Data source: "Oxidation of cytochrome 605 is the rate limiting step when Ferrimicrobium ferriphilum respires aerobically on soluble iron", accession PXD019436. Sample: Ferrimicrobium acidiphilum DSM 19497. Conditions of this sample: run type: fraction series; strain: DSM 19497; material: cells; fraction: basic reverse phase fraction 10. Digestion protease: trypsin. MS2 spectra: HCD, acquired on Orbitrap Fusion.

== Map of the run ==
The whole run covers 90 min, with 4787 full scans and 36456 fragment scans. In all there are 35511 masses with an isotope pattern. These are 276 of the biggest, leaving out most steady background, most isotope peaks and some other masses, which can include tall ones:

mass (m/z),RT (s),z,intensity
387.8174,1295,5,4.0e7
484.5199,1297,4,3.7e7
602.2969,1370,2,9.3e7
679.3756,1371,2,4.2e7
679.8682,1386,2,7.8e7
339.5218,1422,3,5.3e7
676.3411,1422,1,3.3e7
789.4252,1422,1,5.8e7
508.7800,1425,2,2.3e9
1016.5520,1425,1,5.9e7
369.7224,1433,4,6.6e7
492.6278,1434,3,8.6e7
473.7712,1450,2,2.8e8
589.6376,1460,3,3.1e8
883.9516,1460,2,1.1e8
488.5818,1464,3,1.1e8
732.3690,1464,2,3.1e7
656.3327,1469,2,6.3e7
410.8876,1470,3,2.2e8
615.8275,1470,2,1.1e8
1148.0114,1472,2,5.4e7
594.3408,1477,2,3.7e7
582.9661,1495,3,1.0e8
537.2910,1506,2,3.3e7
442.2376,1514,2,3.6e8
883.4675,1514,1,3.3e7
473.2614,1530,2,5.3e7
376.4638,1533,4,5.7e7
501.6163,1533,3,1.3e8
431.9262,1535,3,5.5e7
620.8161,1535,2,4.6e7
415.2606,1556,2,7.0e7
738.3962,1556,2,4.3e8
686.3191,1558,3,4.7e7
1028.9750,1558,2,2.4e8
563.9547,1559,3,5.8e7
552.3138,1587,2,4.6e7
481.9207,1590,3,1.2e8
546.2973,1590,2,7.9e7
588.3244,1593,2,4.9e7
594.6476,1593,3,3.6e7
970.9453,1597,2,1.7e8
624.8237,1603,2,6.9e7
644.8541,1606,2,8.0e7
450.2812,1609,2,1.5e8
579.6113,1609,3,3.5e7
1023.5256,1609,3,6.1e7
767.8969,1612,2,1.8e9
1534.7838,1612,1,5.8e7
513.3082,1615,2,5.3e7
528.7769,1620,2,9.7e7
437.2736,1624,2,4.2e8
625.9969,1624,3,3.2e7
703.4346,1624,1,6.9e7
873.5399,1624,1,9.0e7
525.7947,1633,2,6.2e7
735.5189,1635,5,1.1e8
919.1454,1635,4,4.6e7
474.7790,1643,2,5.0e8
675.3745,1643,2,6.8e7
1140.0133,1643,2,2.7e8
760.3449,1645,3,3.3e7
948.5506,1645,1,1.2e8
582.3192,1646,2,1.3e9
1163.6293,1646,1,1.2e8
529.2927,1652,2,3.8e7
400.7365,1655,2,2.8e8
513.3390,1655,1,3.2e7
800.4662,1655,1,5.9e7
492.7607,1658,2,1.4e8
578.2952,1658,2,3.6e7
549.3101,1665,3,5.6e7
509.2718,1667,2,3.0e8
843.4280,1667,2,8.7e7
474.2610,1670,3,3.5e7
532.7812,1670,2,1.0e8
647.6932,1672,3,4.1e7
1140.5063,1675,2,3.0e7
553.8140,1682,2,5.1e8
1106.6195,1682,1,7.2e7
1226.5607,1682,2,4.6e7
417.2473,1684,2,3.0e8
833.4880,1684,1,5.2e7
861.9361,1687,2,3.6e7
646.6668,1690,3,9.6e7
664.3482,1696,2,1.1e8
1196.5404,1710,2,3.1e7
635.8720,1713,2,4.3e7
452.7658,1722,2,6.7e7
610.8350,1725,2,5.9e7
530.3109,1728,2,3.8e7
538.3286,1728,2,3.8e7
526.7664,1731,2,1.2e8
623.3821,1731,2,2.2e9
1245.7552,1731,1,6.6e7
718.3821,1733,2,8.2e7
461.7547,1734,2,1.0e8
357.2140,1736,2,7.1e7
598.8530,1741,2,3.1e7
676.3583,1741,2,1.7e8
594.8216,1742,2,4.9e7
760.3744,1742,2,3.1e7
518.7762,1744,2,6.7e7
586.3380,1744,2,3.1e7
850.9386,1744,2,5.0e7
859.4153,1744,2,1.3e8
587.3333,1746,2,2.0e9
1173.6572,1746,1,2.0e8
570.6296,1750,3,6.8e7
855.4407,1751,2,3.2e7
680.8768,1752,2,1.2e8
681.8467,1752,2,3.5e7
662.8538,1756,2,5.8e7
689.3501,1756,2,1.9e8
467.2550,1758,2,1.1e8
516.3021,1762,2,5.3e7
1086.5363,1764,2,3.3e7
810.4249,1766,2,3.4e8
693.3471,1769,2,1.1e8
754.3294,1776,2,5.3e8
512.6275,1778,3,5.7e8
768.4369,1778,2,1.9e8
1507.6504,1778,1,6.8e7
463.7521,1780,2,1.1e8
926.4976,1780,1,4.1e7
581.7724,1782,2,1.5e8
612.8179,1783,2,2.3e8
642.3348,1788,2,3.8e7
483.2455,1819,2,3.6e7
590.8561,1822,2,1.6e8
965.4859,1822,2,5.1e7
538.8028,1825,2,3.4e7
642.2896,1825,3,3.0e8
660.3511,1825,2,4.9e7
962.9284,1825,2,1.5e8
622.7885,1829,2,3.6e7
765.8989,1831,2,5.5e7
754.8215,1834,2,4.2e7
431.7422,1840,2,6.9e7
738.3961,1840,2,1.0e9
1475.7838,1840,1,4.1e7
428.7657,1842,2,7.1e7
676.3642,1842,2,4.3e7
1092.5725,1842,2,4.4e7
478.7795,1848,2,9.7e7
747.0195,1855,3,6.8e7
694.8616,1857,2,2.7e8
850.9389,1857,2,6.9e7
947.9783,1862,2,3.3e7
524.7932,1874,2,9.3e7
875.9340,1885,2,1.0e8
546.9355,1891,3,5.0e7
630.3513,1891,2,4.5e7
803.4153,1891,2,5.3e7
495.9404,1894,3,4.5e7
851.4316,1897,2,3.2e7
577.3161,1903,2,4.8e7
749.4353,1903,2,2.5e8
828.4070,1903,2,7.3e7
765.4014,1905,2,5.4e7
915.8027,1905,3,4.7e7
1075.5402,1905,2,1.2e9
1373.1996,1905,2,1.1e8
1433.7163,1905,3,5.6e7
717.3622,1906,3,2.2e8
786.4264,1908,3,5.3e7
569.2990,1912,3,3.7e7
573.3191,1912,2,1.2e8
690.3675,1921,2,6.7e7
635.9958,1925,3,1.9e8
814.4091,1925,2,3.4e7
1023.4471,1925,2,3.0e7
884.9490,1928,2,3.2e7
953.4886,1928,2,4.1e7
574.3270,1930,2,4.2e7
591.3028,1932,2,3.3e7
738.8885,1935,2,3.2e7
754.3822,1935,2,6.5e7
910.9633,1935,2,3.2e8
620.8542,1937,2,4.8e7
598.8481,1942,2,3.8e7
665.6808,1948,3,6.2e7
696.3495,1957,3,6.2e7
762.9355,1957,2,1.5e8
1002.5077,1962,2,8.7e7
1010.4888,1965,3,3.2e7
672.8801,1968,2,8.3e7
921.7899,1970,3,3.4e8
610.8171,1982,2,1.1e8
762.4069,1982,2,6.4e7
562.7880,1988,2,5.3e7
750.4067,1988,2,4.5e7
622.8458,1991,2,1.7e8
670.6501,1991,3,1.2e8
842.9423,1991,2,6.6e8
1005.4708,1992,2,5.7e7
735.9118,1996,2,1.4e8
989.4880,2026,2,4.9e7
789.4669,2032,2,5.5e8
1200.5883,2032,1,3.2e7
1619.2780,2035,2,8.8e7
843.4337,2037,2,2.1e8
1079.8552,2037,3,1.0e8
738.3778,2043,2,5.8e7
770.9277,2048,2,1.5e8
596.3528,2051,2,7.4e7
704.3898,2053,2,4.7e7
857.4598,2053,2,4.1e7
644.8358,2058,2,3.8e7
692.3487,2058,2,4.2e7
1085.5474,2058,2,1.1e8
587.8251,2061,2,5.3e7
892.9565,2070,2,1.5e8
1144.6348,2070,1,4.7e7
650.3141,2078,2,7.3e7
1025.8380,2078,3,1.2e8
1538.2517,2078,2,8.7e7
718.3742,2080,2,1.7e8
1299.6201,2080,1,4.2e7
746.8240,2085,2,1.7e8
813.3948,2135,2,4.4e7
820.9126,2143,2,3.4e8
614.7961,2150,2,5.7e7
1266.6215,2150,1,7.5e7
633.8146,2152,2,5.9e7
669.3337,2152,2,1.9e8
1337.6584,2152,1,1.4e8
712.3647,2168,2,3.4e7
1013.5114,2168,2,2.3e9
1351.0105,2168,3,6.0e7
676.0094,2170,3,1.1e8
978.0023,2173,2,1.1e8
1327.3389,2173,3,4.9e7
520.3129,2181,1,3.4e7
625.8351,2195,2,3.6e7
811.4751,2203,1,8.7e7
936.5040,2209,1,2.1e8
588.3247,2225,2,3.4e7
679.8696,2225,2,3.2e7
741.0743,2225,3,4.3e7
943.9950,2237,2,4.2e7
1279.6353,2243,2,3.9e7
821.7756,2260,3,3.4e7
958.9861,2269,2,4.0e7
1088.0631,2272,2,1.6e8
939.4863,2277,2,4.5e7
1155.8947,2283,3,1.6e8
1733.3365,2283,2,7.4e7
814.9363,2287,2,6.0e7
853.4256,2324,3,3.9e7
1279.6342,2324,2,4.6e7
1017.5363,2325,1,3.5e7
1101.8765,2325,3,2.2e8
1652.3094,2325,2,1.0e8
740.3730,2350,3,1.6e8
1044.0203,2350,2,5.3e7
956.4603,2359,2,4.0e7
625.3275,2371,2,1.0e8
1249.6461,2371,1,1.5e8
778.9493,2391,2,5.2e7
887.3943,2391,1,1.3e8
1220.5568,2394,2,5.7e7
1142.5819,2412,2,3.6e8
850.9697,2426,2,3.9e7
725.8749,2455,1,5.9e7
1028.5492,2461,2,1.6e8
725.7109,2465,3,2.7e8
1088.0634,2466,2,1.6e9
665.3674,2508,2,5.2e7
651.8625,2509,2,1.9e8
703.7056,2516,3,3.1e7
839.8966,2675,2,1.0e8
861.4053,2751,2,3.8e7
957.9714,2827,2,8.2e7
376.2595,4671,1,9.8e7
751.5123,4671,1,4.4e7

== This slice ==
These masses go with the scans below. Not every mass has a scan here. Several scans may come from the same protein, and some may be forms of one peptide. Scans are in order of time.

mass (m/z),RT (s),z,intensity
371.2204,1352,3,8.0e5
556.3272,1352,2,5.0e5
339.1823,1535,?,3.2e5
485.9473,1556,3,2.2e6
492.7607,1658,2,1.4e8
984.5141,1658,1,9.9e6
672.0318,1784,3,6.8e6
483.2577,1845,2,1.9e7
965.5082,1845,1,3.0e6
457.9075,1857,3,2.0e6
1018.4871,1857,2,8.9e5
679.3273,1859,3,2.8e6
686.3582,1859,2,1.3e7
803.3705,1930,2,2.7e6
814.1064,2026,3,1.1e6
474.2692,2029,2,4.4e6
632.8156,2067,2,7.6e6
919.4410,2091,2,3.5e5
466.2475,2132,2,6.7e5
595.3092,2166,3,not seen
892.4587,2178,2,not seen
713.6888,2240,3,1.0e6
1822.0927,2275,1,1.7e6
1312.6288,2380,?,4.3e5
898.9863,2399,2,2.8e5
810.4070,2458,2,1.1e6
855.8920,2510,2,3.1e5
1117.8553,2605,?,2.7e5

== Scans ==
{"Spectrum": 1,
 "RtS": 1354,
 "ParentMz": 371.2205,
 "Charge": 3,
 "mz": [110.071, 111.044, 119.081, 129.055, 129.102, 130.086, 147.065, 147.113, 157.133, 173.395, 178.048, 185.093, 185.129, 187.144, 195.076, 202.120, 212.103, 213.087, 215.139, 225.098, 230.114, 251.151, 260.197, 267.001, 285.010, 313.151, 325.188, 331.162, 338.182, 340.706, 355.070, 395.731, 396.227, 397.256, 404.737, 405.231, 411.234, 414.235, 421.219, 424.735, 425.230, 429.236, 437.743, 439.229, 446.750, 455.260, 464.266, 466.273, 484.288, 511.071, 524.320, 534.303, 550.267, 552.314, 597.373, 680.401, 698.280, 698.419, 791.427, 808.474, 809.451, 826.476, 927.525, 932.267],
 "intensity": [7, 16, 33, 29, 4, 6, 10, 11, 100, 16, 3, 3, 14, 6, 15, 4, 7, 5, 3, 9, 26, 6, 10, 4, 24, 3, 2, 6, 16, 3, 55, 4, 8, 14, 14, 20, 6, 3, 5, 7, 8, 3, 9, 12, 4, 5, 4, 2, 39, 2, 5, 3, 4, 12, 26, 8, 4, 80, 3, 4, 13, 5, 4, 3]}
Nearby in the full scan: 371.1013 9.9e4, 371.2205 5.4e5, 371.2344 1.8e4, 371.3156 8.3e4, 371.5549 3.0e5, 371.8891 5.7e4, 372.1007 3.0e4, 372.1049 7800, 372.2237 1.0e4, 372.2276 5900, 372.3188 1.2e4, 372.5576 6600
First choice: AITQTLSHLK (very high, 99%)
Peaks accounted for:
147.113	y(1)
260.197	y(2)
397.256	y(3)
484.288	y(4)
597.373	y(5)
698.419	y(6)
826.476	y(7)
927.525	y(8)
464.266	y(8)^2
185.129	b(2)
414.235	b(4)
129.102	y(1)-H2O
130.086	y(1)-NH3
466.273	y(4)-H2O
340.706	y(6)-H2O^2
808.474	y(7)-H2O
809.451	y(7)-NH3
404.737	y(7)-H2O^2
405.231	y(7)-NH3^2
455.260	y(8)-H2O^2
396.227	b(4)-H2O
157.133	a(2)
187.144	internal IT-CO
202.120	internal TQ-CO
212.103	internal TQ-H2O
215.139	internal IT
225.098	internal SH
230.114	internal TQ
251.151	internal HL
313.151	internal TQT-H2O
331.162	internal TQT
338.182	internal LSH
439.229	internal TLSH
110.071	imm. H

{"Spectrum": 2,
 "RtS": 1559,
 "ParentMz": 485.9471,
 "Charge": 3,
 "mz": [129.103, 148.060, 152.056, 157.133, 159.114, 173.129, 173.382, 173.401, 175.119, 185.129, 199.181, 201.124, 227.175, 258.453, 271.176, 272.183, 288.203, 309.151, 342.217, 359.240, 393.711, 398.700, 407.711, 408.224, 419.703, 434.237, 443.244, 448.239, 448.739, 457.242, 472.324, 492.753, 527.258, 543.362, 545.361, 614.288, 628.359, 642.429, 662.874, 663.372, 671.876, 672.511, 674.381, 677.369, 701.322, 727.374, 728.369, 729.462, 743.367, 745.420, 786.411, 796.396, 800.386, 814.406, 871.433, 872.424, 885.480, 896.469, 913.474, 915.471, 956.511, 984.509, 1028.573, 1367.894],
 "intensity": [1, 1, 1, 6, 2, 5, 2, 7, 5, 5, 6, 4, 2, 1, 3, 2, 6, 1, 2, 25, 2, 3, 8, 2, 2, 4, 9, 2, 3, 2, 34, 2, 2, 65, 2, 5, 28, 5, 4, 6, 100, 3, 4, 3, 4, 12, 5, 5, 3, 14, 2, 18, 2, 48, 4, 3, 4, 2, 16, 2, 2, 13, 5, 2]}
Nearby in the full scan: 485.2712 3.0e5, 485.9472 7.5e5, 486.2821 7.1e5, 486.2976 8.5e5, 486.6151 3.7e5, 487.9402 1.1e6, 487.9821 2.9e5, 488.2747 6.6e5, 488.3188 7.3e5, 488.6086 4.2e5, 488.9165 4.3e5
First choice: ISARPSDSVALAIR (very high, 99%)
Peaks accounted for:
175.119	y(1)
288.203	y(2)
359.240	y(3)
472.324	y(4)
543.362	y(5)
272.183	y(5)^2
642.429	y(6)
729.462	y(7)
1028.573	y(10)
628.359	y(12)^2
671.876	y(13)^2
201.124	b(2)
727.374	b(7)
814.406	b(8)
407.711	b(8)^2
913.474	b(9)
457.242	b(9)^2
984.509	b(10)
271.176	y(2)-NH3
342.217	y(3)-NH3
662.874	y(13)-H2O^2
796.396	b(8)-H2O
398.700	b(8)-H2O^2
448.239	b(9)-H2O^2
173.129	a(2)
786.411	a(8)
885.480	a(9)
956.511	a(10)
157.133	internal AL-CO
185.129	internal AL
663.372	y(13)-H2O^2+i

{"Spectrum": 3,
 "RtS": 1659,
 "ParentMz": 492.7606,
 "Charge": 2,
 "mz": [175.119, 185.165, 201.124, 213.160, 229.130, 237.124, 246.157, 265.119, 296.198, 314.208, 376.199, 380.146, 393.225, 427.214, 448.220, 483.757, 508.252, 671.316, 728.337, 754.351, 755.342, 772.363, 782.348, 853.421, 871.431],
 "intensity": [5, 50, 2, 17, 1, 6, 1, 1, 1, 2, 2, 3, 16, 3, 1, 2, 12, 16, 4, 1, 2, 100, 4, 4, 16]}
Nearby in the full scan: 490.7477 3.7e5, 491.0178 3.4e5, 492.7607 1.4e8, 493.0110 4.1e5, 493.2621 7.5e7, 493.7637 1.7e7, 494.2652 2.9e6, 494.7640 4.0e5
First choice: IVTYDFAR (very high, 99%)
Peaks accounted for:
175.119	y(1)
246.157	y(2)
393.225	y(3)
508.252	y(4)
671.316	y(5)
772.363	y(6)
871.431	y(7)
213.160	b(2)
314.208	b(3)
229.130	y(2)-NH3
376.199	y(3)-NH3
754.351	y(6)-H2O
755.342	y(6)-NH3
853.421	y(7)-H2O
427.214	y(7)-H2O^2
296.198	b(3)-H2O
185.165	a(2)
483.757	precursor-H2O^2
201.124	internal VT
237.124	internal TY-CO
265.119	internal TY
380.146	internal TYD

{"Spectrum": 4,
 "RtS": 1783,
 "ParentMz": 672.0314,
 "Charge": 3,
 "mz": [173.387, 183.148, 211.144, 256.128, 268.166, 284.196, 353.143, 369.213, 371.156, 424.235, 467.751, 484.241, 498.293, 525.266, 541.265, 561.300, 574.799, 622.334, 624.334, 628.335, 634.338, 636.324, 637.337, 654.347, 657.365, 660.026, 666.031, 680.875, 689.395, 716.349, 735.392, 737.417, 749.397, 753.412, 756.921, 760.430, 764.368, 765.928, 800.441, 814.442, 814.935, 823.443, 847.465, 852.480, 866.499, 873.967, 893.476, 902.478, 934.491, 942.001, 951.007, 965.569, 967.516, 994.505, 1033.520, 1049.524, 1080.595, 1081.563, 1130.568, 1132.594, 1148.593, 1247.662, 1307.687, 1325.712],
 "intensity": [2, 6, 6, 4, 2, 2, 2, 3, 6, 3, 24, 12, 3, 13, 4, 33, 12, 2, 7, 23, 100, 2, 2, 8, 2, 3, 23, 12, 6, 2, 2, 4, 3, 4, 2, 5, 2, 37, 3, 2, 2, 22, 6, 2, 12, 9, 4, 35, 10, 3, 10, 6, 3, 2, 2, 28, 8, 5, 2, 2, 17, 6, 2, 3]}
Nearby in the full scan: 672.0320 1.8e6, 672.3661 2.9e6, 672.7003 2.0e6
First choice: LPGTN[Deamidated]GLLVVN[Deamidated]SSAKPSTTR (very high, 99%)
Peaks accounted for:
561.300	y(5)
689.395	y(6)
760.430	y(7)
847.465	y(8)
424.235	y(8)^2
934.491	y(9)
467.751	y(9)^2
1049.524	y(10)
525.266	y(10)^2
1148.593	y(11)
574.799	y(11)^2
1247.662	y(12)
624.334	y(12)^2
680.875	y(13)^2
737.417	y(14)^2
765.928	y(15)^2
823.443	y(16)^2
873.967	y(17)^2
902.478	y(18)^2
951.007	y(19)^2
634.338	y(19)^3
211.144	b(2)
268.166	b(3)
369.213	b(4)
484.241	b(5)
541.265	b(6)
654.347	b(7)
866.499	b(9)
965.569	b(10)
1080.595	b(11)
756.921	y(15)-H2O^2
814.442	y(16)-H2O^2
814.935	y(16)-NH3^2
893.476	y(18)-H2O^2
942.001	y(19)-H2O^2
1307.687	b(14)-H2O
183.148	a(2)
666.031	precursor-H2O^3
256.128	internal PGT
284.196	internal GLL
371.156	internal PGTN[Deamidated]

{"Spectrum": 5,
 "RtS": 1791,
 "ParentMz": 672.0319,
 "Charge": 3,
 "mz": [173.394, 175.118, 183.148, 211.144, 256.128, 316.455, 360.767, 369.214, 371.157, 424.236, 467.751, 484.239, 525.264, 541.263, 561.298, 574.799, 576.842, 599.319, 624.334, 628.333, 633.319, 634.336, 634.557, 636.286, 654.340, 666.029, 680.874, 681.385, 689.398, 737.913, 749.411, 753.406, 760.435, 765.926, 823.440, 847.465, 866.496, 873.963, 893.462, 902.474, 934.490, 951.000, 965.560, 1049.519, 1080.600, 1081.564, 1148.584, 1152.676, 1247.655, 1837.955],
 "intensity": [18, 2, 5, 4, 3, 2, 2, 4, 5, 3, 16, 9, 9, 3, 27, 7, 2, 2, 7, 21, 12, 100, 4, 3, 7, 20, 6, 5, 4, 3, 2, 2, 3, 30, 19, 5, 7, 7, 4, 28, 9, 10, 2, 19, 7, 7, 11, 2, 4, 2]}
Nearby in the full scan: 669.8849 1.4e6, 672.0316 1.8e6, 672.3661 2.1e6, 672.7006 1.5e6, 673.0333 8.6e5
Same precursor as scan 4 and at about the same time. Recurring here: that scan's y(12)^2, y(13)^2, y(15)^2, y(16)^2, y(17)^2, y(18)^2, y(19)^2 and y(19)^3.
First choice: LPGTN[Deamidated]GLLVVN[Deamidated]SSAKPSTTR (very high, 99%)
Peaks accounted for:
175.118	y(1)
561.298	y(5)
689.398	y(6)
760.435	y(7)
847.465	y(8)
424.236	y(8)^2
934.490	y(9)
467.751	y(9)^2
1049.519	y(10)
525.264	y(10)^2
1148.584	y(11)
574.799	y(11)^2
1247.655	y(12)
624.334	y(12)^2
680.874	y(13)^2
765.926	y(15)^2
823.440	y(16)^2
873.963	y(17)^2
902.474	y(18)^2
951.000	y(19)^2
634.336	y(19)^3
211.144	b(2)
369.214	b(4)
484.239	b(5)
541.263	b(6)
654.340	b(7)
866.496	b(9)
965.560	b(10)
1080.600	b(11)
893.462	y(18)-H2O^2
749.411	b(8)-H2O
183.148	a(2)
666.029	precursor-H2O^3
256.128	internal PGT
371.157	internal PGTN[Deamidated]

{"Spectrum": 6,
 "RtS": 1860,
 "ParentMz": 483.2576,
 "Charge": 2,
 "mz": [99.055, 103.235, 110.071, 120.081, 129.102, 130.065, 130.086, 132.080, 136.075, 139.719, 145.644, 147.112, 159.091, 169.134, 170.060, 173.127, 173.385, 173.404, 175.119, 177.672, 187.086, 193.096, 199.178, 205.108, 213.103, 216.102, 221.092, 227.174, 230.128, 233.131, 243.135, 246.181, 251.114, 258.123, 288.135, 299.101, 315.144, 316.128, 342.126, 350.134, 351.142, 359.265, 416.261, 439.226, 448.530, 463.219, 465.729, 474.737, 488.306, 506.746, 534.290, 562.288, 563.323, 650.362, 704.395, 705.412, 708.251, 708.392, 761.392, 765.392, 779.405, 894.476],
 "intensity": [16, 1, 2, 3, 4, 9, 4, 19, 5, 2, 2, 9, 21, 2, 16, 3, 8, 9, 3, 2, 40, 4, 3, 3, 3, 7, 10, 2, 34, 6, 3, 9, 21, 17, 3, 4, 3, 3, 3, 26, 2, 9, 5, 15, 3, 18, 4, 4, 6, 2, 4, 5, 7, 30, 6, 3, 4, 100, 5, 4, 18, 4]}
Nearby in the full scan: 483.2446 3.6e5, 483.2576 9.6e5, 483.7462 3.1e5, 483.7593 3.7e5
First choice: AWGYELVK (very high, 99%)
Peaks accounted for:
147.112	y(1)
246.181	y(2)
359.265	y(3)
488.306	y(4)
708.392	y(6)
894.476	y(7)
258.123	b(2)
315.144	b(3)
129.102	y(1)-H2O
130.086	y(1)-NH3
439.226	y(7)-NH3^2
230.128	a(2)
350.134	internal GYE
463.219	internal GYEL
136.075	imm. Y
159.091	imm. W

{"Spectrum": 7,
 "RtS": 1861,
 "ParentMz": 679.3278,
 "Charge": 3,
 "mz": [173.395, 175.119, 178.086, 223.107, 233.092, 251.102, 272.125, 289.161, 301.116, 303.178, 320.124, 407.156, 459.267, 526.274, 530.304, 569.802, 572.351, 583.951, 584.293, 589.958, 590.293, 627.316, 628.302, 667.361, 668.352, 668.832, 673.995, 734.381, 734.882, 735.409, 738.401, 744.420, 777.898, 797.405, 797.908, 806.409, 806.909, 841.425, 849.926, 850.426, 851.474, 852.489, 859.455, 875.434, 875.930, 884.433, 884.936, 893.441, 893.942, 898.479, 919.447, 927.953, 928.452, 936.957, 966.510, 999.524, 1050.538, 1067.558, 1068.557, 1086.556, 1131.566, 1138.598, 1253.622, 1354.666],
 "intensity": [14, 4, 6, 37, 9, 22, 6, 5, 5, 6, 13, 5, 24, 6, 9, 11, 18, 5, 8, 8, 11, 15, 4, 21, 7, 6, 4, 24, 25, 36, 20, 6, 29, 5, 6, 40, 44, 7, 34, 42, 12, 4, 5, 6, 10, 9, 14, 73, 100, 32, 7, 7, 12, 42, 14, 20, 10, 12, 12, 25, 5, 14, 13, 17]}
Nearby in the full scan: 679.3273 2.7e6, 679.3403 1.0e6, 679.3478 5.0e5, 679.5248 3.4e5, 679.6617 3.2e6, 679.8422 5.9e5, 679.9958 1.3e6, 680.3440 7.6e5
First choice: YSSSGSLTDATDLAHNLGAR (very high, 99%)
Peaks accounted for:
175.119	y(1)
303.178	y(3)
530.304	y(5)
667.361	y(6)
738.401	y(7)
966.510	y(9)
1067.558	y(10)
1138.598	y(11)
569.802	y(11)^2
1253.622	y(12)
627.316	y(12)^2
1354.666	y(13)
734.381	y(14)^2
777.898	y(15)^2
806.409	y(16)^2
849.926	y(17)^2
893.441	y(18)^2
936.957	y(19)^2
251.102	b(2)
1050.538	y(10)-NH3
668.832	y(13)-H2O^2
797.405	y(16)-H2O^2
884.433	y(18)-H2O^2
927.953	y(19)-H2O^2
928.452	y(19)-NH3^2
233.092	b(2)-H2O
320.124	b(3)-H2O
407.156	b(4)-H2O
223.107	a(2)
734.882	y(14)^2+i
797.908	y(16)-H2O^2+i
806.909	y(16)^2+i
850.426	y(17)^2+i
884.936	y(18)-H2O^2+i
893.942	y(18)^2+i
1068.557	y(10)+i

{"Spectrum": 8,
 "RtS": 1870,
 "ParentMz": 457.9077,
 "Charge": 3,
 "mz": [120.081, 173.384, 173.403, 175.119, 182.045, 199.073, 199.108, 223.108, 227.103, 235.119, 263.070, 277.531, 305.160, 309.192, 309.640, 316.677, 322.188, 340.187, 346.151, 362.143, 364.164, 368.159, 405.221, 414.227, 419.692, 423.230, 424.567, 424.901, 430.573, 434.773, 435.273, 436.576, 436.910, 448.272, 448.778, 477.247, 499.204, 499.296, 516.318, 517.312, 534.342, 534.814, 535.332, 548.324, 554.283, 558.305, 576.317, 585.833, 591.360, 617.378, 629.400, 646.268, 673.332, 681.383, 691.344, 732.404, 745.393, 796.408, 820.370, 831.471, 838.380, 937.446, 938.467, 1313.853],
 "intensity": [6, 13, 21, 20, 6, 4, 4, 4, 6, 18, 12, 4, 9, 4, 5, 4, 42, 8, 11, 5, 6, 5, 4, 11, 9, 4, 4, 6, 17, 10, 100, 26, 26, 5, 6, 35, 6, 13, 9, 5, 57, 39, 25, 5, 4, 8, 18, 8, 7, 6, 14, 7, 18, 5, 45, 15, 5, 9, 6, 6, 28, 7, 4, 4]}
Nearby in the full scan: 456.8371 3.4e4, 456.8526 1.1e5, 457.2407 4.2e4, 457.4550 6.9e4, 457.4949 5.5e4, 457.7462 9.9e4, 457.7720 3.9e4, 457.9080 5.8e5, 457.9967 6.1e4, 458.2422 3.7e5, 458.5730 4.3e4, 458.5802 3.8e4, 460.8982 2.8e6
First choice: HPELVDM[Oxidation]VIFR (very high, 99%)
Peaks accounted for:
175.119	y(1)
322.188	y(2)
435.273	y(3)
534.342	y(4)
681.383	y(5)
796.408	y(6)
235.119	b(2)
364.164	b(3)
477.247	b(4)
576.317	b(5)
691.344	b(6)
838.380	b(7)
419.692	b(7)^2
937.446	b(8)
305.160	y(2)-NH3
517.312	y(4)-NH3
617.378	y(5)-CH4SO
732.404	y(6)-CH4SO
831.471	y(7)-CH4SO
346.151	b(3)-H2O
558.305	b(5)-H2O
673.332	b(6)-H2O
820.370	b(7)-H2O
548.324	a(5)
436.576	precursor-CH4SO^3
199.108	internal PE-CO
227.103	internal PE
263.070	internal DM[Oxidation]
340.187	internal PEL
554.283	internal PELVD
120.081	imm. F
436.910	precursor-CH4SO^3+i

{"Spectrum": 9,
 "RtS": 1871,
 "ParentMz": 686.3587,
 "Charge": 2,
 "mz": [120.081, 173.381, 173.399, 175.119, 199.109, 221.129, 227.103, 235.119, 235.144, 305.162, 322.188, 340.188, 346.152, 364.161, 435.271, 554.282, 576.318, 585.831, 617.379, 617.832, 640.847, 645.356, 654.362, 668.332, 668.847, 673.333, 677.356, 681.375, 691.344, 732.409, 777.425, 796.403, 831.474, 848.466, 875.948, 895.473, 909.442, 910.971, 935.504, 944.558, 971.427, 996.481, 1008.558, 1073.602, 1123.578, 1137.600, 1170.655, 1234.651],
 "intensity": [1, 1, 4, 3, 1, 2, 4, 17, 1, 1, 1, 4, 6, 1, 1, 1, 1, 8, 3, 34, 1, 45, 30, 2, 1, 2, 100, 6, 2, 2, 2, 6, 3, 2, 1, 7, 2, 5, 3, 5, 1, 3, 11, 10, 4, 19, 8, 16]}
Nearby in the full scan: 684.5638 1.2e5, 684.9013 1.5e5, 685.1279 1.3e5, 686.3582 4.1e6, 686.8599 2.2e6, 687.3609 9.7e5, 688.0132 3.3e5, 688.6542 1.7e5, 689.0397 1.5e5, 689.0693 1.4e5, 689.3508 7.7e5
The same neutral mass as scan 8, in a different charge state and at about the same time. Recurring here: that scan's b(3), b(5), b(6), y(1), y(2), y(3), y(5) and y(6).
First choice: HPELVDM[Oxidation]VIFR (very high, 99%)
Peaks accounted for:
175.119	y(1)
322.188	y(2)
435.271	y(3)
681.375	y(5)
796.403	y(6)
895.473	y(7)
1008.558	y(8)
1137.600	y(9)
1234.651	y(10)
617.832	y(10)^2
235.119	b(2)
364.161	b(3)
576.318	b(5)
691.344	b(6)
305.162	y(2)-NH3
617.379	y(5)-CH4SO
732.409	y(6)-CH4SO
831.474	y(7)-CH4SO
944.558	y(8)-CH4SO
1073.602	y(9)-CH4SO
1170.655	y(10)-CH4SO
585.831	y(10)-CH4SO^2
346.152	b(3)-H2O
673.333	b(6)-H2O
654.362	precursor-CH4SO^2
677.356	precursor-H2O^2
199.109	internal PE-CO
227.103	internal PE
340.188	internal PEL
554.282	internal PELVD
120.081	imm. F

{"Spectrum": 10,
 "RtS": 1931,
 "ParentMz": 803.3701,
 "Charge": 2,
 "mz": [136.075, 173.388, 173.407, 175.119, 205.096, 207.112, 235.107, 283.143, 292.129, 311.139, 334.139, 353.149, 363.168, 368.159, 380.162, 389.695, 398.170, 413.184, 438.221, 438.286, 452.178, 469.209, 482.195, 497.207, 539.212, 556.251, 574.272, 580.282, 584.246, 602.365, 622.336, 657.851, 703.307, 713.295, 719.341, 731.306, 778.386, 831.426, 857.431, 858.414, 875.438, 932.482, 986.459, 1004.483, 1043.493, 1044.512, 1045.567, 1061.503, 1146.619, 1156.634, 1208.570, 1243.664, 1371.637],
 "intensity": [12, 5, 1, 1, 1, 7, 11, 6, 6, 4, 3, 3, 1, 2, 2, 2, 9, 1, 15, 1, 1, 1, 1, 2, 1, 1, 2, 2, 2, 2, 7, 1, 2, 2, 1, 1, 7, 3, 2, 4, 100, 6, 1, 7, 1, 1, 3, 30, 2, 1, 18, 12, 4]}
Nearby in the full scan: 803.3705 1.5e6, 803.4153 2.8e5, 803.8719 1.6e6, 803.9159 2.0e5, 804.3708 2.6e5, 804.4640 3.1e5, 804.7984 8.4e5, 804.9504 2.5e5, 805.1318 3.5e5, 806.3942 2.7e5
First choice: SFYFGEPPTNYQR (very high, 99%)
Peaks accounted for:
175.119	y(1)
580.282	y(4)
778.386	y(6)
389.695	y(6)^2
875.438	y(7)
438.221	y(7)^2
1004.483	y(8)
1061.503	y(9)
1208.570	y(10)
1371.637	y(11)
235.107	b(2)
398.170	b(3)
731.306	b(6)
857.431	y(7)-H2O
858.414	y(7)-NH3
986.459	y(8)-H2O
1043.493	y(9)-H2O
380.162	b(3)-H2O
584.246	b(5)-H2O
713.295	b(6)-H2O
207.112	a(2)
703.307	a(6)
205.096	internal FG
283.143	internal FY-CO
311.139	internal FY
334.139	internal FGE
368.159	internal YFG
497.207	internal YFGE
136.075	imm. Y
Likely interfering peptide: SFGAPTITNDGVSIAR [z=2] - b(3) 292.129, b(4) 363.168, y(6) 602.365, y(9) 932.482, y(10) 1045.567, y(11) 1146.619, y(12) 1243.664

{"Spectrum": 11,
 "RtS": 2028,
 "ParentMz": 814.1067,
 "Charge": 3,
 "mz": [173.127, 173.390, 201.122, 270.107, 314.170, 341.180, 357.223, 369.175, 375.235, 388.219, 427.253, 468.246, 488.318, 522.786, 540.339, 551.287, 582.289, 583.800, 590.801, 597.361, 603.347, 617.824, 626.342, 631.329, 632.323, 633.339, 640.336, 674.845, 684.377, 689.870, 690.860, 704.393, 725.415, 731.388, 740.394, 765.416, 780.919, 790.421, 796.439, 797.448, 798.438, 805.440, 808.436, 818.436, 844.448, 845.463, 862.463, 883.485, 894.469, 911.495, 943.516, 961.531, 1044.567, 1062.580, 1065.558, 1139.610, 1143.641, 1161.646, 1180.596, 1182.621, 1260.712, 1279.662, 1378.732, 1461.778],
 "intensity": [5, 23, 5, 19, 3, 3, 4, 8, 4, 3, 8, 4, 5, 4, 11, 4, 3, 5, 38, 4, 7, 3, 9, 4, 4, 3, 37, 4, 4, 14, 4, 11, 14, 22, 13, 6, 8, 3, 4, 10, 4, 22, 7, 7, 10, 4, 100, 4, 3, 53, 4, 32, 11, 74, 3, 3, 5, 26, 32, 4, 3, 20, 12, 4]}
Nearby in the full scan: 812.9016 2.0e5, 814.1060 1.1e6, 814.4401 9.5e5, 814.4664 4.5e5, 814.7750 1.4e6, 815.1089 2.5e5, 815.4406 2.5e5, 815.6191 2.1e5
First choice: ISRPTELNPGDVVTVGTTDLTVR (very high, 99%)
Peaks accounted for:
375.235	y(3)
488.318	y(4)
603.347	y(5)
704.393	y(6)
805.440	y(7)
862.463	y(8)
961.531	y(9)
1062.580	y(10)
1161.646	y(11)
1260.712	y(12)
765.416	y(15)^2
201.122	b(2)
357.223	b(3)
797.448	b(7)
911.495	b(8)
1180.596	b(11)
590.801	b(11)^2
1279.662	b(12)
640.336	b(12)^2
1378.732	b(13)
689.870	b(13)^2
740.394	b(14)^2
818.436	b(16)^2
844.448	y(8)-H2O
943.516	y(9)-H2O
1044.567	y(10)-H2O
522.786	y(10)-H2O^2
1143.641	y(11)-H2O
894.469	b(8)-NH3
582.289	b(11)-NH3^2
631.329	b(12)-H2O^2
1461.778	b(14)-H2O
731.388	b(14)-H2O^2
780.919	b(15)-H2O^2
173.127	a(2)
808.436	precursor-NH3^3
270.107	internal PGD
314.170	internal DVV
369.175	internal PGDV
468.246	internal PGDVV

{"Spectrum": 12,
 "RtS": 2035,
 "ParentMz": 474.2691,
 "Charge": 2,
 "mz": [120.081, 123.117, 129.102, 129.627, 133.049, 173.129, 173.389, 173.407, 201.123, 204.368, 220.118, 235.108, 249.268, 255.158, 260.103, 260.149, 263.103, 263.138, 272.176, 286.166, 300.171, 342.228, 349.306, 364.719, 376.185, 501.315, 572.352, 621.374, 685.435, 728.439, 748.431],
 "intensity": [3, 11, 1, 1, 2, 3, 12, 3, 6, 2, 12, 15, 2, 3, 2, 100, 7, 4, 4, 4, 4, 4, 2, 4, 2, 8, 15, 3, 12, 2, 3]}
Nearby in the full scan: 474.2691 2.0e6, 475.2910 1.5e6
First choice: DFLAINVR (low, 60%); or something else (low, 40%)
Peaks accounted for:
501.315	y(4)
572.352	y(5)
685.435	y(6)
263.103	b(2)
376.185	b(3)
235.108	a(2)
120.081	imm. F

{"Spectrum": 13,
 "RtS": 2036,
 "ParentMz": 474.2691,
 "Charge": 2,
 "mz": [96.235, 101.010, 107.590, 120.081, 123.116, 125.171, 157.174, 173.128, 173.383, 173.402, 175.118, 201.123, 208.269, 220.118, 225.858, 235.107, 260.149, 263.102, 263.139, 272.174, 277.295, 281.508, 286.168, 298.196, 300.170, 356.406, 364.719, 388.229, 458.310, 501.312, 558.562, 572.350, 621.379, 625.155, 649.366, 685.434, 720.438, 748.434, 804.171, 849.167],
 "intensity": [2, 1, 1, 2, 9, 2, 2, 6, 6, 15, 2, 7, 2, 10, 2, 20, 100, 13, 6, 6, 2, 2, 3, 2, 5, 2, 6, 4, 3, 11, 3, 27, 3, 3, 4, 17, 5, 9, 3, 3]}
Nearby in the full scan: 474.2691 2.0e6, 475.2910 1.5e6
First choice: DFLAINVR (very high, 99%)
Peaks accounted for:
175.118	y(1)
388.229	y(3)
501.312	y(4)
572.350	y(5)
685.434	y(6)
263.102	b(2)
235.107	a(2)
120.081	imm. F

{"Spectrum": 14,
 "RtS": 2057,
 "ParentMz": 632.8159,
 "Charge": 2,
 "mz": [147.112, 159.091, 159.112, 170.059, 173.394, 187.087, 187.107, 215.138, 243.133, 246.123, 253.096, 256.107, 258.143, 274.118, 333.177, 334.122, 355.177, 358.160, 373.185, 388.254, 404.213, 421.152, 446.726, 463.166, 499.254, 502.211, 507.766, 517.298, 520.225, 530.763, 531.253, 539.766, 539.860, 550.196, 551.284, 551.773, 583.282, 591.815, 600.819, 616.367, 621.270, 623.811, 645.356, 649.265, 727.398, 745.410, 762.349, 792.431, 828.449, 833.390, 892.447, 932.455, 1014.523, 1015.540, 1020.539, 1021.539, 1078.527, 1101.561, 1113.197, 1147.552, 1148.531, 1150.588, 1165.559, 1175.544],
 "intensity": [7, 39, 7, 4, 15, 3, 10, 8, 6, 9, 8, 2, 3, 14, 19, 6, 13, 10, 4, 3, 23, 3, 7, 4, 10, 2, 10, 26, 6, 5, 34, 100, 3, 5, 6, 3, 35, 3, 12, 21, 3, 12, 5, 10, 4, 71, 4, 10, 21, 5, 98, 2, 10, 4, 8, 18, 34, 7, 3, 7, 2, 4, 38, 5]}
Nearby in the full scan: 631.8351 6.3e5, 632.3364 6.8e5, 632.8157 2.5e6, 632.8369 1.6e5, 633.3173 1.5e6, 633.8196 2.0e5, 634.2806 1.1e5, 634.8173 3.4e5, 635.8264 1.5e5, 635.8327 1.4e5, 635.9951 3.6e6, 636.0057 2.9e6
First choice: VSWM[Oxidation]EVLAGEK (very high, 99%)
Peaks accounted for:
147.112	y(1)
333.177	y(3)
404.213	y(4)
517.298	y(5)
616.367	y(6)
745.410	y(7)
892.447	y(8)
446.726	y(8)^2
1078.527	y(9)
539.766	y(9)^2
1165.559	y(10)
583.282	y(10)^2
187.107	b(2)
373.185	b(3)
520.225	b(4)
649.265	b(5)
932.455	b(8)
258.143	y(2)-H2O
727.398	y(7)-H2O
828.449	y(8)-CH4SO
1014.523	y(9)-CH4SO
507.766	y(9)-CH4SO^2
530.763	y(9)-H2O^2
531.253	y(9)-NH3^2
1101.561	y(10)-CH4SO
1147.552	y(10)-H2O
1148.531	y(10)-NH3
551.284	y(10)-CH4SO^2
355.177	b(3)-H2O
502.211	b(4)-H2O
159.112	a(2)
621.270	a(5)
600.819	precursor-CH4SO^2
623.811	precursor-H2O^2
246.123	internal SW-CO
256.107	internal SW-H2O
274.118	internal SW
334.122	internal WM[Oxidation]
421.152	internal SWM[Oxidation]
463.166	internal WM[Oxidation]E
550.196	internal SWM[Oxidation]E
159.091	imm. W
Likely interfering peptide: LEDLFEQIQK [z=2] - b(2) 243.133, b(3) 358.160, y(3) 388.254, y(5) 645.356, y(6) 792.431, y(8) 1020.539

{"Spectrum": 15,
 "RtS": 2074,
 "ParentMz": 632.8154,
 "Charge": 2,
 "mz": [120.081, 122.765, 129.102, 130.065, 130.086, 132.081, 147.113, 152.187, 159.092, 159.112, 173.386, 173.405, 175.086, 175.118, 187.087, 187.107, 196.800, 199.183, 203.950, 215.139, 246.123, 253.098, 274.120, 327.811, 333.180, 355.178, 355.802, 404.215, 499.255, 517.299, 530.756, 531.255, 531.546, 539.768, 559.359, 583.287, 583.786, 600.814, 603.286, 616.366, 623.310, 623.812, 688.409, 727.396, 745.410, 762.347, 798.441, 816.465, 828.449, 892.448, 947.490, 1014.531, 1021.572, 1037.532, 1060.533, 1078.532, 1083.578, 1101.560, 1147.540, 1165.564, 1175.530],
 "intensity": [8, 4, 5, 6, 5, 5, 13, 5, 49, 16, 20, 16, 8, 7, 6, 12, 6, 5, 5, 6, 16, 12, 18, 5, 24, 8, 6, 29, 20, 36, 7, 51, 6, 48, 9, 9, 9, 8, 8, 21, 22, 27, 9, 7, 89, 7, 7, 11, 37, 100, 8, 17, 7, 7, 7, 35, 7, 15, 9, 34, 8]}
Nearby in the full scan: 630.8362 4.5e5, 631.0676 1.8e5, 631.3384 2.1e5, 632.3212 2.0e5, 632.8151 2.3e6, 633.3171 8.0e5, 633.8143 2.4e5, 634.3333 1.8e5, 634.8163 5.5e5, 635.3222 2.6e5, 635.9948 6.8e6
The same precursor as scan 14 and at about the same time. Shared peaks include that scan's y(5), y(6), y(7), y(8), y(9), y(9)^2, y(10) and y(10)^2.
First choice: VSWM[Oxidation]EVLAGEK (very high, 99%)
Peaks accounted for:
147.113	y(1)
333.180	y(3)
404.215	y(4)
517.299	y(5)
616.366	y(6)
745.410	y(7)
892.448	y(8)
1078.532	y(9)
539.768	y(9)^2
1165.564	y(10)
583.287	y(10)^2
187.107	b(2)
129.102	y(1)-H2O
130.086	y(1)-NH3
727.396	y(7)-H2O
828.449	y(8)-CH4SO
1014.531	y(9)-CH4SO
1060.533	y(9)-H2O
530.756	y(9)-H2O^2
531.255	y(9)-NH3^2
1101.560	y(10)-CH4SO
1147.540	y(10)-H2O
355.178	b(3)-H2O
159.112	a(2)
600.814	precursor-CH4SO^2
623.812	precursor-H2O^2
246.123	internal SW-CO
274.120	internal SW
159.092	imm. W
583.786	y(10)^2+i

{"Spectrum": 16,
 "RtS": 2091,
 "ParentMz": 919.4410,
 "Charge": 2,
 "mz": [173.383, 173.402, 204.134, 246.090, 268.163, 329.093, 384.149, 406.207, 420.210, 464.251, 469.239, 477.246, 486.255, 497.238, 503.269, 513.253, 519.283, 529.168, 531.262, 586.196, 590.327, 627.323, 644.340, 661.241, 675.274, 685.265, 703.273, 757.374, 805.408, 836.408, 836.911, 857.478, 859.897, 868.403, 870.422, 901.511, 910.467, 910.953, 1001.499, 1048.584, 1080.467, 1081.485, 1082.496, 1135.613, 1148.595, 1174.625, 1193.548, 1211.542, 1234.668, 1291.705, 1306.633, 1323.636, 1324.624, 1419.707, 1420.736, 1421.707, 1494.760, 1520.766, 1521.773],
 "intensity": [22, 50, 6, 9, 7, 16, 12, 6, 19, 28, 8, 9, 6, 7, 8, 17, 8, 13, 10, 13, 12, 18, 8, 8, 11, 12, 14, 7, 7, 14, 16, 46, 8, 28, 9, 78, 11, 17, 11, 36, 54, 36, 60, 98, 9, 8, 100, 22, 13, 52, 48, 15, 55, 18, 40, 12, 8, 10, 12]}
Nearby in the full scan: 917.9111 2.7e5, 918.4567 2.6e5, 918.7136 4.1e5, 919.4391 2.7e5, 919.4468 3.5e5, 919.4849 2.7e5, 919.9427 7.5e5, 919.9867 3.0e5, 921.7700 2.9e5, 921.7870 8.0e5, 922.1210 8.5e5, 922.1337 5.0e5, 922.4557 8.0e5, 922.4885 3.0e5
First choice: EC[Carbamidomethyl]GAEGVSFPTIIASGSR (very high, 99%)
Peaks accounted for:
406.207	y(4)
477.246	y(5)
590.327	y(6)
901.511	y(9)
1048.584	y(10)
1135.613	y(11)
1234.668	y(12)
1291.705	y(13)
1420.736	y(14)
703.273	b(7)
329.093	b(3)-H2O
529.168	b(5)-H2O
586.196	b(6)-H2O
685.265	b(7)-H2O
675.274	a(7)

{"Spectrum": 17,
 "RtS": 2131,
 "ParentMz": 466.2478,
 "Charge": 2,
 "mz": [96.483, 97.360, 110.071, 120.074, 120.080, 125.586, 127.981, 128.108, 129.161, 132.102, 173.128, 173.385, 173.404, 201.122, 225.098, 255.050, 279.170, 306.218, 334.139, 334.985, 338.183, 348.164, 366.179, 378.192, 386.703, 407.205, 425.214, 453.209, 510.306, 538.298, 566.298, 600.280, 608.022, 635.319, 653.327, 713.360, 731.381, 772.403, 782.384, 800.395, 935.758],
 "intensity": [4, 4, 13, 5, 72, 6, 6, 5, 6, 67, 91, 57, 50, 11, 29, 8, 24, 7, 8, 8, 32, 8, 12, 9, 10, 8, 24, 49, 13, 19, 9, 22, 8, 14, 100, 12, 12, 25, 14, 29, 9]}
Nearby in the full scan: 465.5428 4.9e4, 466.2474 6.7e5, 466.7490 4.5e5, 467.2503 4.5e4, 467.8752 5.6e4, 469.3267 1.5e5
First choice: SLSHLDFL (very high, 98%)
Peaks accounted for:
132.102	y(1)
279.170	y(2)
201.122	b(2)
425.214	b(4)
538.298	b(5)
653.327	b(6)
800.395	b(7)
713.360	y(6)-H2O
407.205	b(4)-H2O
635.319	b(6)-H2O
782.384	b(7)-H2O
173.128	a(2)
510.306	a(5)
772.403	a(7)
225.098	internal SH
338.183	internal LSH
366.179	internal HLD
453.209	internal SHLD
110.071	imm. H
120.080	imm. F

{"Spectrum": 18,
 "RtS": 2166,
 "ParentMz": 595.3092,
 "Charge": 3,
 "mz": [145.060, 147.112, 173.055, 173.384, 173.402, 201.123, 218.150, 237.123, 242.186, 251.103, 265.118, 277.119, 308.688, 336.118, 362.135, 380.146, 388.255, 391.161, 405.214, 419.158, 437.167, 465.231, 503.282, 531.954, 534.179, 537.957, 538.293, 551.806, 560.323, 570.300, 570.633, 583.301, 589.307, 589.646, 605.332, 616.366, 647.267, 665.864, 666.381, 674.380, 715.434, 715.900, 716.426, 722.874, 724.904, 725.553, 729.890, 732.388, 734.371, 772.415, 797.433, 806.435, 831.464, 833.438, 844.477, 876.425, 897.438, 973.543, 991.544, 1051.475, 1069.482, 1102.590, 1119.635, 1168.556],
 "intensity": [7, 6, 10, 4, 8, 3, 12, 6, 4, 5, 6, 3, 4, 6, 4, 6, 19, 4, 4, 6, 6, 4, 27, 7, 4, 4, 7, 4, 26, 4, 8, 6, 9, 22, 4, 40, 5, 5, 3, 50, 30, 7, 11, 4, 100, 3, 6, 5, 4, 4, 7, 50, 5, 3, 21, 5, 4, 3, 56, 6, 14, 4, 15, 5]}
First choice: GDYTDIKFEVLDGIAK (very high, 99%)
Peaks accounted for:
147.112	y(1)
218.150	y(2)
388.255	y(4)
503.282	y(5)
616.366	y(6)
308.688	y(6)^2
715.434	y(7)
844.477	y(8)
991.544	y(9)
1119.635	y(10)
560.323	y(10)^2
674.380	y(12)^2
724.904	y(13)^2
806.435	y(14)^2
537.957	y(14)^3
173.055	b(2)
336.118	b(3)
437.167	b(4)
1069.482	b(9)
1168.556	b(10)
201.123	y(2)-NH3
973.543	y(9)-H2O
551.806	y(10)-NH3^2
665.864	y(12)-NH3^2
715.900	y(13)-H2O^2
797.433	y(14)-H2O^2
419.158	b(4)-H2O
534.179	b(5)-H2O
647.267	b(6)-H2O
1051.475	b(9)-H2O
145.060	a(2)
589.307	precursor-H2O^3
237.123	internal YT-CO
242.186	internal IK
265.118	internal YT
277.119	internal FE
362.135	internal DYT-H2O
380.146	internal DYT
405.214	internal KFE
538.293	y(14)^3+i

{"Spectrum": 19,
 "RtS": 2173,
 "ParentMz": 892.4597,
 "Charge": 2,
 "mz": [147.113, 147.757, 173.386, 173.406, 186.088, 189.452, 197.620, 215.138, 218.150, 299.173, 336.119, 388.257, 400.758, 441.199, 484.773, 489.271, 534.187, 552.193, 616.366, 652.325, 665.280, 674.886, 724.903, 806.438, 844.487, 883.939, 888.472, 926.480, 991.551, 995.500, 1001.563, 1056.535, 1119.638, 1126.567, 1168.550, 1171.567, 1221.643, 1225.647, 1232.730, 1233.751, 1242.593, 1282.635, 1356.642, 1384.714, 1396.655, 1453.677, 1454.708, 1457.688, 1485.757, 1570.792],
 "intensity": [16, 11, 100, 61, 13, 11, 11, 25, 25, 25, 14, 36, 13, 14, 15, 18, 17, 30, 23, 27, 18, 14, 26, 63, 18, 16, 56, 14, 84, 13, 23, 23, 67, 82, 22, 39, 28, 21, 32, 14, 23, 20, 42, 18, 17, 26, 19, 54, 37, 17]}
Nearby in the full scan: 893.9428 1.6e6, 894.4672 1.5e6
The same neutral mass as scan 18, in a different charge state and at about the same time. Recurring here: that scan's y(2), y(4), y(6), y(8), y(9), y(10), y(13)^2 and y(14)^2.
First choice: GDYTDIKFEVLDGIAK (very high, 99%)
Peaks accounted for:
147.113	y(1)
218.150	y(2)
388.257	y(4)
616.366	y(6)
844.487	y(8)
991.551	y(9)
1119.638	y(10)
1232.730	y(11)
724.903	y(13)^2
806.438	y(14)^2
336.119	b(3)
552.193	b(5)
665.280	b(6)
1168.550	b(10)
1396.655	b(12)
1453.677	b(13)
534.187	b(5)-H2O
883.939	precursor-NH3^2
489.271	internal FEVL
Likely interfering peptide: LTITNADYQIYLNDK [z=2] - b(2) 215.138, y(8) 1056.535, y(9) 1171.567, y(10) 1242.593, y(11) 1356.642, y(12) 1457.688

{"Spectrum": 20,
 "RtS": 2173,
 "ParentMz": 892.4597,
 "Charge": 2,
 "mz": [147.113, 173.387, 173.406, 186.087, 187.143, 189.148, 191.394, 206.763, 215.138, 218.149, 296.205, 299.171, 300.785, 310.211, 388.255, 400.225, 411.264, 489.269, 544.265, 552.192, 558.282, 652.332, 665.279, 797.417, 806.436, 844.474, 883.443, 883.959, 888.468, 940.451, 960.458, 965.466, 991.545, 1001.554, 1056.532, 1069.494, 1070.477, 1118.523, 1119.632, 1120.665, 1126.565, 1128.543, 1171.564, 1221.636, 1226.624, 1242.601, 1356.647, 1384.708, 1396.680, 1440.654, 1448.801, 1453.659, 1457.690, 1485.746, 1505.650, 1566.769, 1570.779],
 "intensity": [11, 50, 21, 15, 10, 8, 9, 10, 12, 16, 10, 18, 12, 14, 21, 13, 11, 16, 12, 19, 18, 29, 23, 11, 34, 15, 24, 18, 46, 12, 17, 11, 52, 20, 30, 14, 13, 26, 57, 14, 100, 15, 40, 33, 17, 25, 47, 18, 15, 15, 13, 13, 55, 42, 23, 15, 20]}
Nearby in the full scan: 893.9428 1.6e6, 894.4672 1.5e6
The same precursor as scan 19 and at about the same time. Recurring here: scan 19's b(12), y(1), y(2), y(4), y(8), y(9), y(10) and y(14)^2.
First choice: GDYTDIKFEVLDGIAK (very high, 99%)
Peaks accounted for:
147.113	y(1)
218.149	y(2)
388.255	y(4)
844.474	y(8)
991.545	y(9)
1119.632	y(10)
1448.801	y(13)
806.436	y(14)^2
552.192	b(5)
665.279	b(6)
940.451	b(8)
1069.494	b(9)
1396.680	b(12)
1566.769	b(14)
797.417	y(14)-H2O^2
883.443	precursor-H2O^2
883.959	precursor-NH3^2
Likely interfering peptide: LTITNADYQIYLNDK [z=2] - b(2) 215.138, y(4) 489.269, y(5) 652.332, y(8) 1056.532, y(9) 1171.564, y(10) 1242.601, y(11) 1356.647, y(12) 1457.690, y(13) 1570.779

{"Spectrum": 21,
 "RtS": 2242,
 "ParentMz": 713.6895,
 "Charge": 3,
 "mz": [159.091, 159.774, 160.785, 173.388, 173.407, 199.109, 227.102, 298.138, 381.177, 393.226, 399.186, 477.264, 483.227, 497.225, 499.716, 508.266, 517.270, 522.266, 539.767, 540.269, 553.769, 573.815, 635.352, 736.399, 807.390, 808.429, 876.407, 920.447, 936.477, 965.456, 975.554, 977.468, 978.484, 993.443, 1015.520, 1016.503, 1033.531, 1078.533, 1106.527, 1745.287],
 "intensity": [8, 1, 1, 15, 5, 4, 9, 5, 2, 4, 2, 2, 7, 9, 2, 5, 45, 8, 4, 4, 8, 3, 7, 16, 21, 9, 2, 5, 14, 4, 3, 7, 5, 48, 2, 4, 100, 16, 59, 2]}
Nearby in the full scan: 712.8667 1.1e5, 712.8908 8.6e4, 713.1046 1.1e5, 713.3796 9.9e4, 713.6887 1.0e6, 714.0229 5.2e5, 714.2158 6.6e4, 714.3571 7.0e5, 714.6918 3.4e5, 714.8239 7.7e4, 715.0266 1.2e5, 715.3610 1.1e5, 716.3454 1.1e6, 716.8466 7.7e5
First choice: AYRETGEWLPEATIEAFR (high, 90%)
Peaks accounted for:
393.226	y(3)
522.266	y(4)
635.352	y(5)
736.399	y(6)
936.477	y(8)
1033.531	y(9)
517.270	y(9)^2
573.815	y(10)^2
993.443	b(8)
497.225	b(8)^2
1106.527	b(9)
553.769	b(9)^2
1015.520	y(9)-H2O
1016.503	y(9)-NH3
508.266	y(9)-H2O^2
1078.533	a(9)
199.109	internal PE-CO
227.102	internal PE
298.138	internal PEA
399.186	internal PEAT
159.091	imm. W

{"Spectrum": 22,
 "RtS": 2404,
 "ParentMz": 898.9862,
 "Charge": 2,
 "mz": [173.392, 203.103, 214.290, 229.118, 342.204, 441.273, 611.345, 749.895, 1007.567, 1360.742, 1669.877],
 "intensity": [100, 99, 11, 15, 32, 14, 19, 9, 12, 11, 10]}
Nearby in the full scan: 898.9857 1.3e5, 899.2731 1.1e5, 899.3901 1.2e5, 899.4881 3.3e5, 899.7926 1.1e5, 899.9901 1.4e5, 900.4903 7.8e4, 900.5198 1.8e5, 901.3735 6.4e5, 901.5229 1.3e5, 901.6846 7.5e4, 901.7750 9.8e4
First choice: DLLVSTPVTVSANPTVPS (low, 60%); or something else (low, 40%)
Peaks accounted for:
203.103	y(2)
229.118	b(2)
342.204	b(3)
441.273	b(4)
611.345	b(6)-H2O
1007.567	b(10)-H2O

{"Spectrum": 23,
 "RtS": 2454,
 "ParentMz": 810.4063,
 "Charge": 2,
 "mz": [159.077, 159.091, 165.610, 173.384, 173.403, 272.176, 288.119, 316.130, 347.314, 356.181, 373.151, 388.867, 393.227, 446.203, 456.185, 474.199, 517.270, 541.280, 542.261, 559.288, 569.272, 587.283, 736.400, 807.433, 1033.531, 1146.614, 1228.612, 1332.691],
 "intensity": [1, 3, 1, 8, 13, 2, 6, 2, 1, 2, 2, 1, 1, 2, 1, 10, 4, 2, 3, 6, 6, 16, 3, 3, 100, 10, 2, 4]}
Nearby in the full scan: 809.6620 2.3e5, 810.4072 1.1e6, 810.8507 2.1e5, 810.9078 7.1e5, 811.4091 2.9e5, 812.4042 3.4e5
Relative to scan 21, this peptide measures about 519.25 Da lighter. Recurring here: scan 21's y(3), y(6), y(9) and y(9)^2. Moved by the same mass: that scan's b(8) to 474.199 (b(4) here), b(9) to 587.283 (b(5) here).
First choice: TGEWLPEATIEAFR (very high, 99%)
Peaks accounted for:
393.227	y(3)
736.400	y(6)
807.433	y(7)
1033.531	y(9)
517.270	y(9)^2
1146.614	y(10)
1332.691	y(11)
159.077	b(2)
288.119	b(3)
474.199	b(4)
587.283	b(5)
456.185	b(4)-H2O
569.272	b(5)-H2O
446.203	a(4)
559.288	a(5)
316.130	internal EW
373.151	internal GEW
159.091	imm. W

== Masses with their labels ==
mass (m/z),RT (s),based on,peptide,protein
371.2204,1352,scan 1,AITQTLSHLK,ypdF
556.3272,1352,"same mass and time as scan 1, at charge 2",AITQTLSHLK,ypdF
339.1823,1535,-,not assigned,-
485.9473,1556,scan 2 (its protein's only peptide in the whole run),ISARPSDSVALAIR,BFN domain-containing protein (A0A0D8FXH5) (rests on one peptide)
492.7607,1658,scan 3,IVTYDFAR,icd2
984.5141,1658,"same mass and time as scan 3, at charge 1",IVTYDFAR,icd2
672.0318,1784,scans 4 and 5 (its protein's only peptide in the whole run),LPGTN[Deamidated]GLLVVN[Deamidated]SSAKPSTTR,Uncharacterized protein (A0A0D8FWQ7) (rests on one peptide)
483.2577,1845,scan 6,AWGYELVK,icd2
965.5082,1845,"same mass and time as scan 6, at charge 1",AWGYELVK,icd2
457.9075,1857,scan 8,HPELVDM[Oxidation]VIFR,icd2
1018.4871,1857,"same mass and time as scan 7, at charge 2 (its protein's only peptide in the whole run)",YSSSGSLTDATDLAHNLGAR,nadE (rests on one peptide)
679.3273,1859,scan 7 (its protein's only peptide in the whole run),YSSSGSLTDATDLAHNLGAR,nadE (rests on one peptide)
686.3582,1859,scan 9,HPELVDM[Oxidation]VIFR,icd2
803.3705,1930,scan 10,SFYFGEPPTNYQR,ypdF
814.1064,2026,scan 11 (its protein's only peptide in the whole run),ISRPTELNPGDVVTVGTTDLTVR,odhI (rests on one peptide)
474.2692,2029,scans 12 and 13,DFLAINVR,rplY
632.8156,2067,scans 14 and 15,VSWM[Oxidation]EVLAGEK,icd2
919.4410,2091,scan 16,EC[Carbamidomethyl]GAEGVSFPTIIASGSR,ypdF
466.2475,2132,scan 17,SLSHLDFL,rplY
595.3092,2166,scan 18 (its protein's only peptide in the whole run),GDYTDIKFEVLDGIAK,menB1 (rests on one peptide)
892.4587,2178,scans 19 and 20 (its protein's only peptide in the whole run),GDYTDIKFEVLDGIAK,menB1 (rests on one peptide)
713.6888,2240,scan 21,AYRETGEWLPEATIEAFR,icd2
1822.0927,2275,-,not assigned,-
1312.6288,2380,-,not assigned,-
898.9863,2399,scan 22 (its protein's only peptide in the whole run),DLLVSTPVTVSANPTVPS (uncertain),"Uncharacterized protein (A0A0D8FYS2), if the peptide is right (rests on one peptide)"
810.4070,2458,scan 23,TGEWLPEATIEAFR,icd2
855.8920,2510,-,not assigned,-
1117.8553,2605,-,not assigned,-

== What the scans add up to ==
- Scans 1, 10 and 16: 3 peptides of Aminopeptidase YpdF (ypdF, A0A0D8FS76). These scans cover residues 181-190, 208-225 and 262-274 of its 389 residues.
- Scans 3, 6, 8, 9, 14, 15, 21 and 23: 6 peptides of Isocitrate dehydrogenase [NADP] (icd2, A0A0D8FUQ2). These scans cover residues 52-80, 130-140, 227-234 and 370-377 of its 398 residues.
- Scans 13 and 17: 2 peptides of 50S ribosomal protein L25 (rplY, A0A0D8FUX0). These scans cover residues 85-97 of its 174 residues. Scan 12 may belong here too.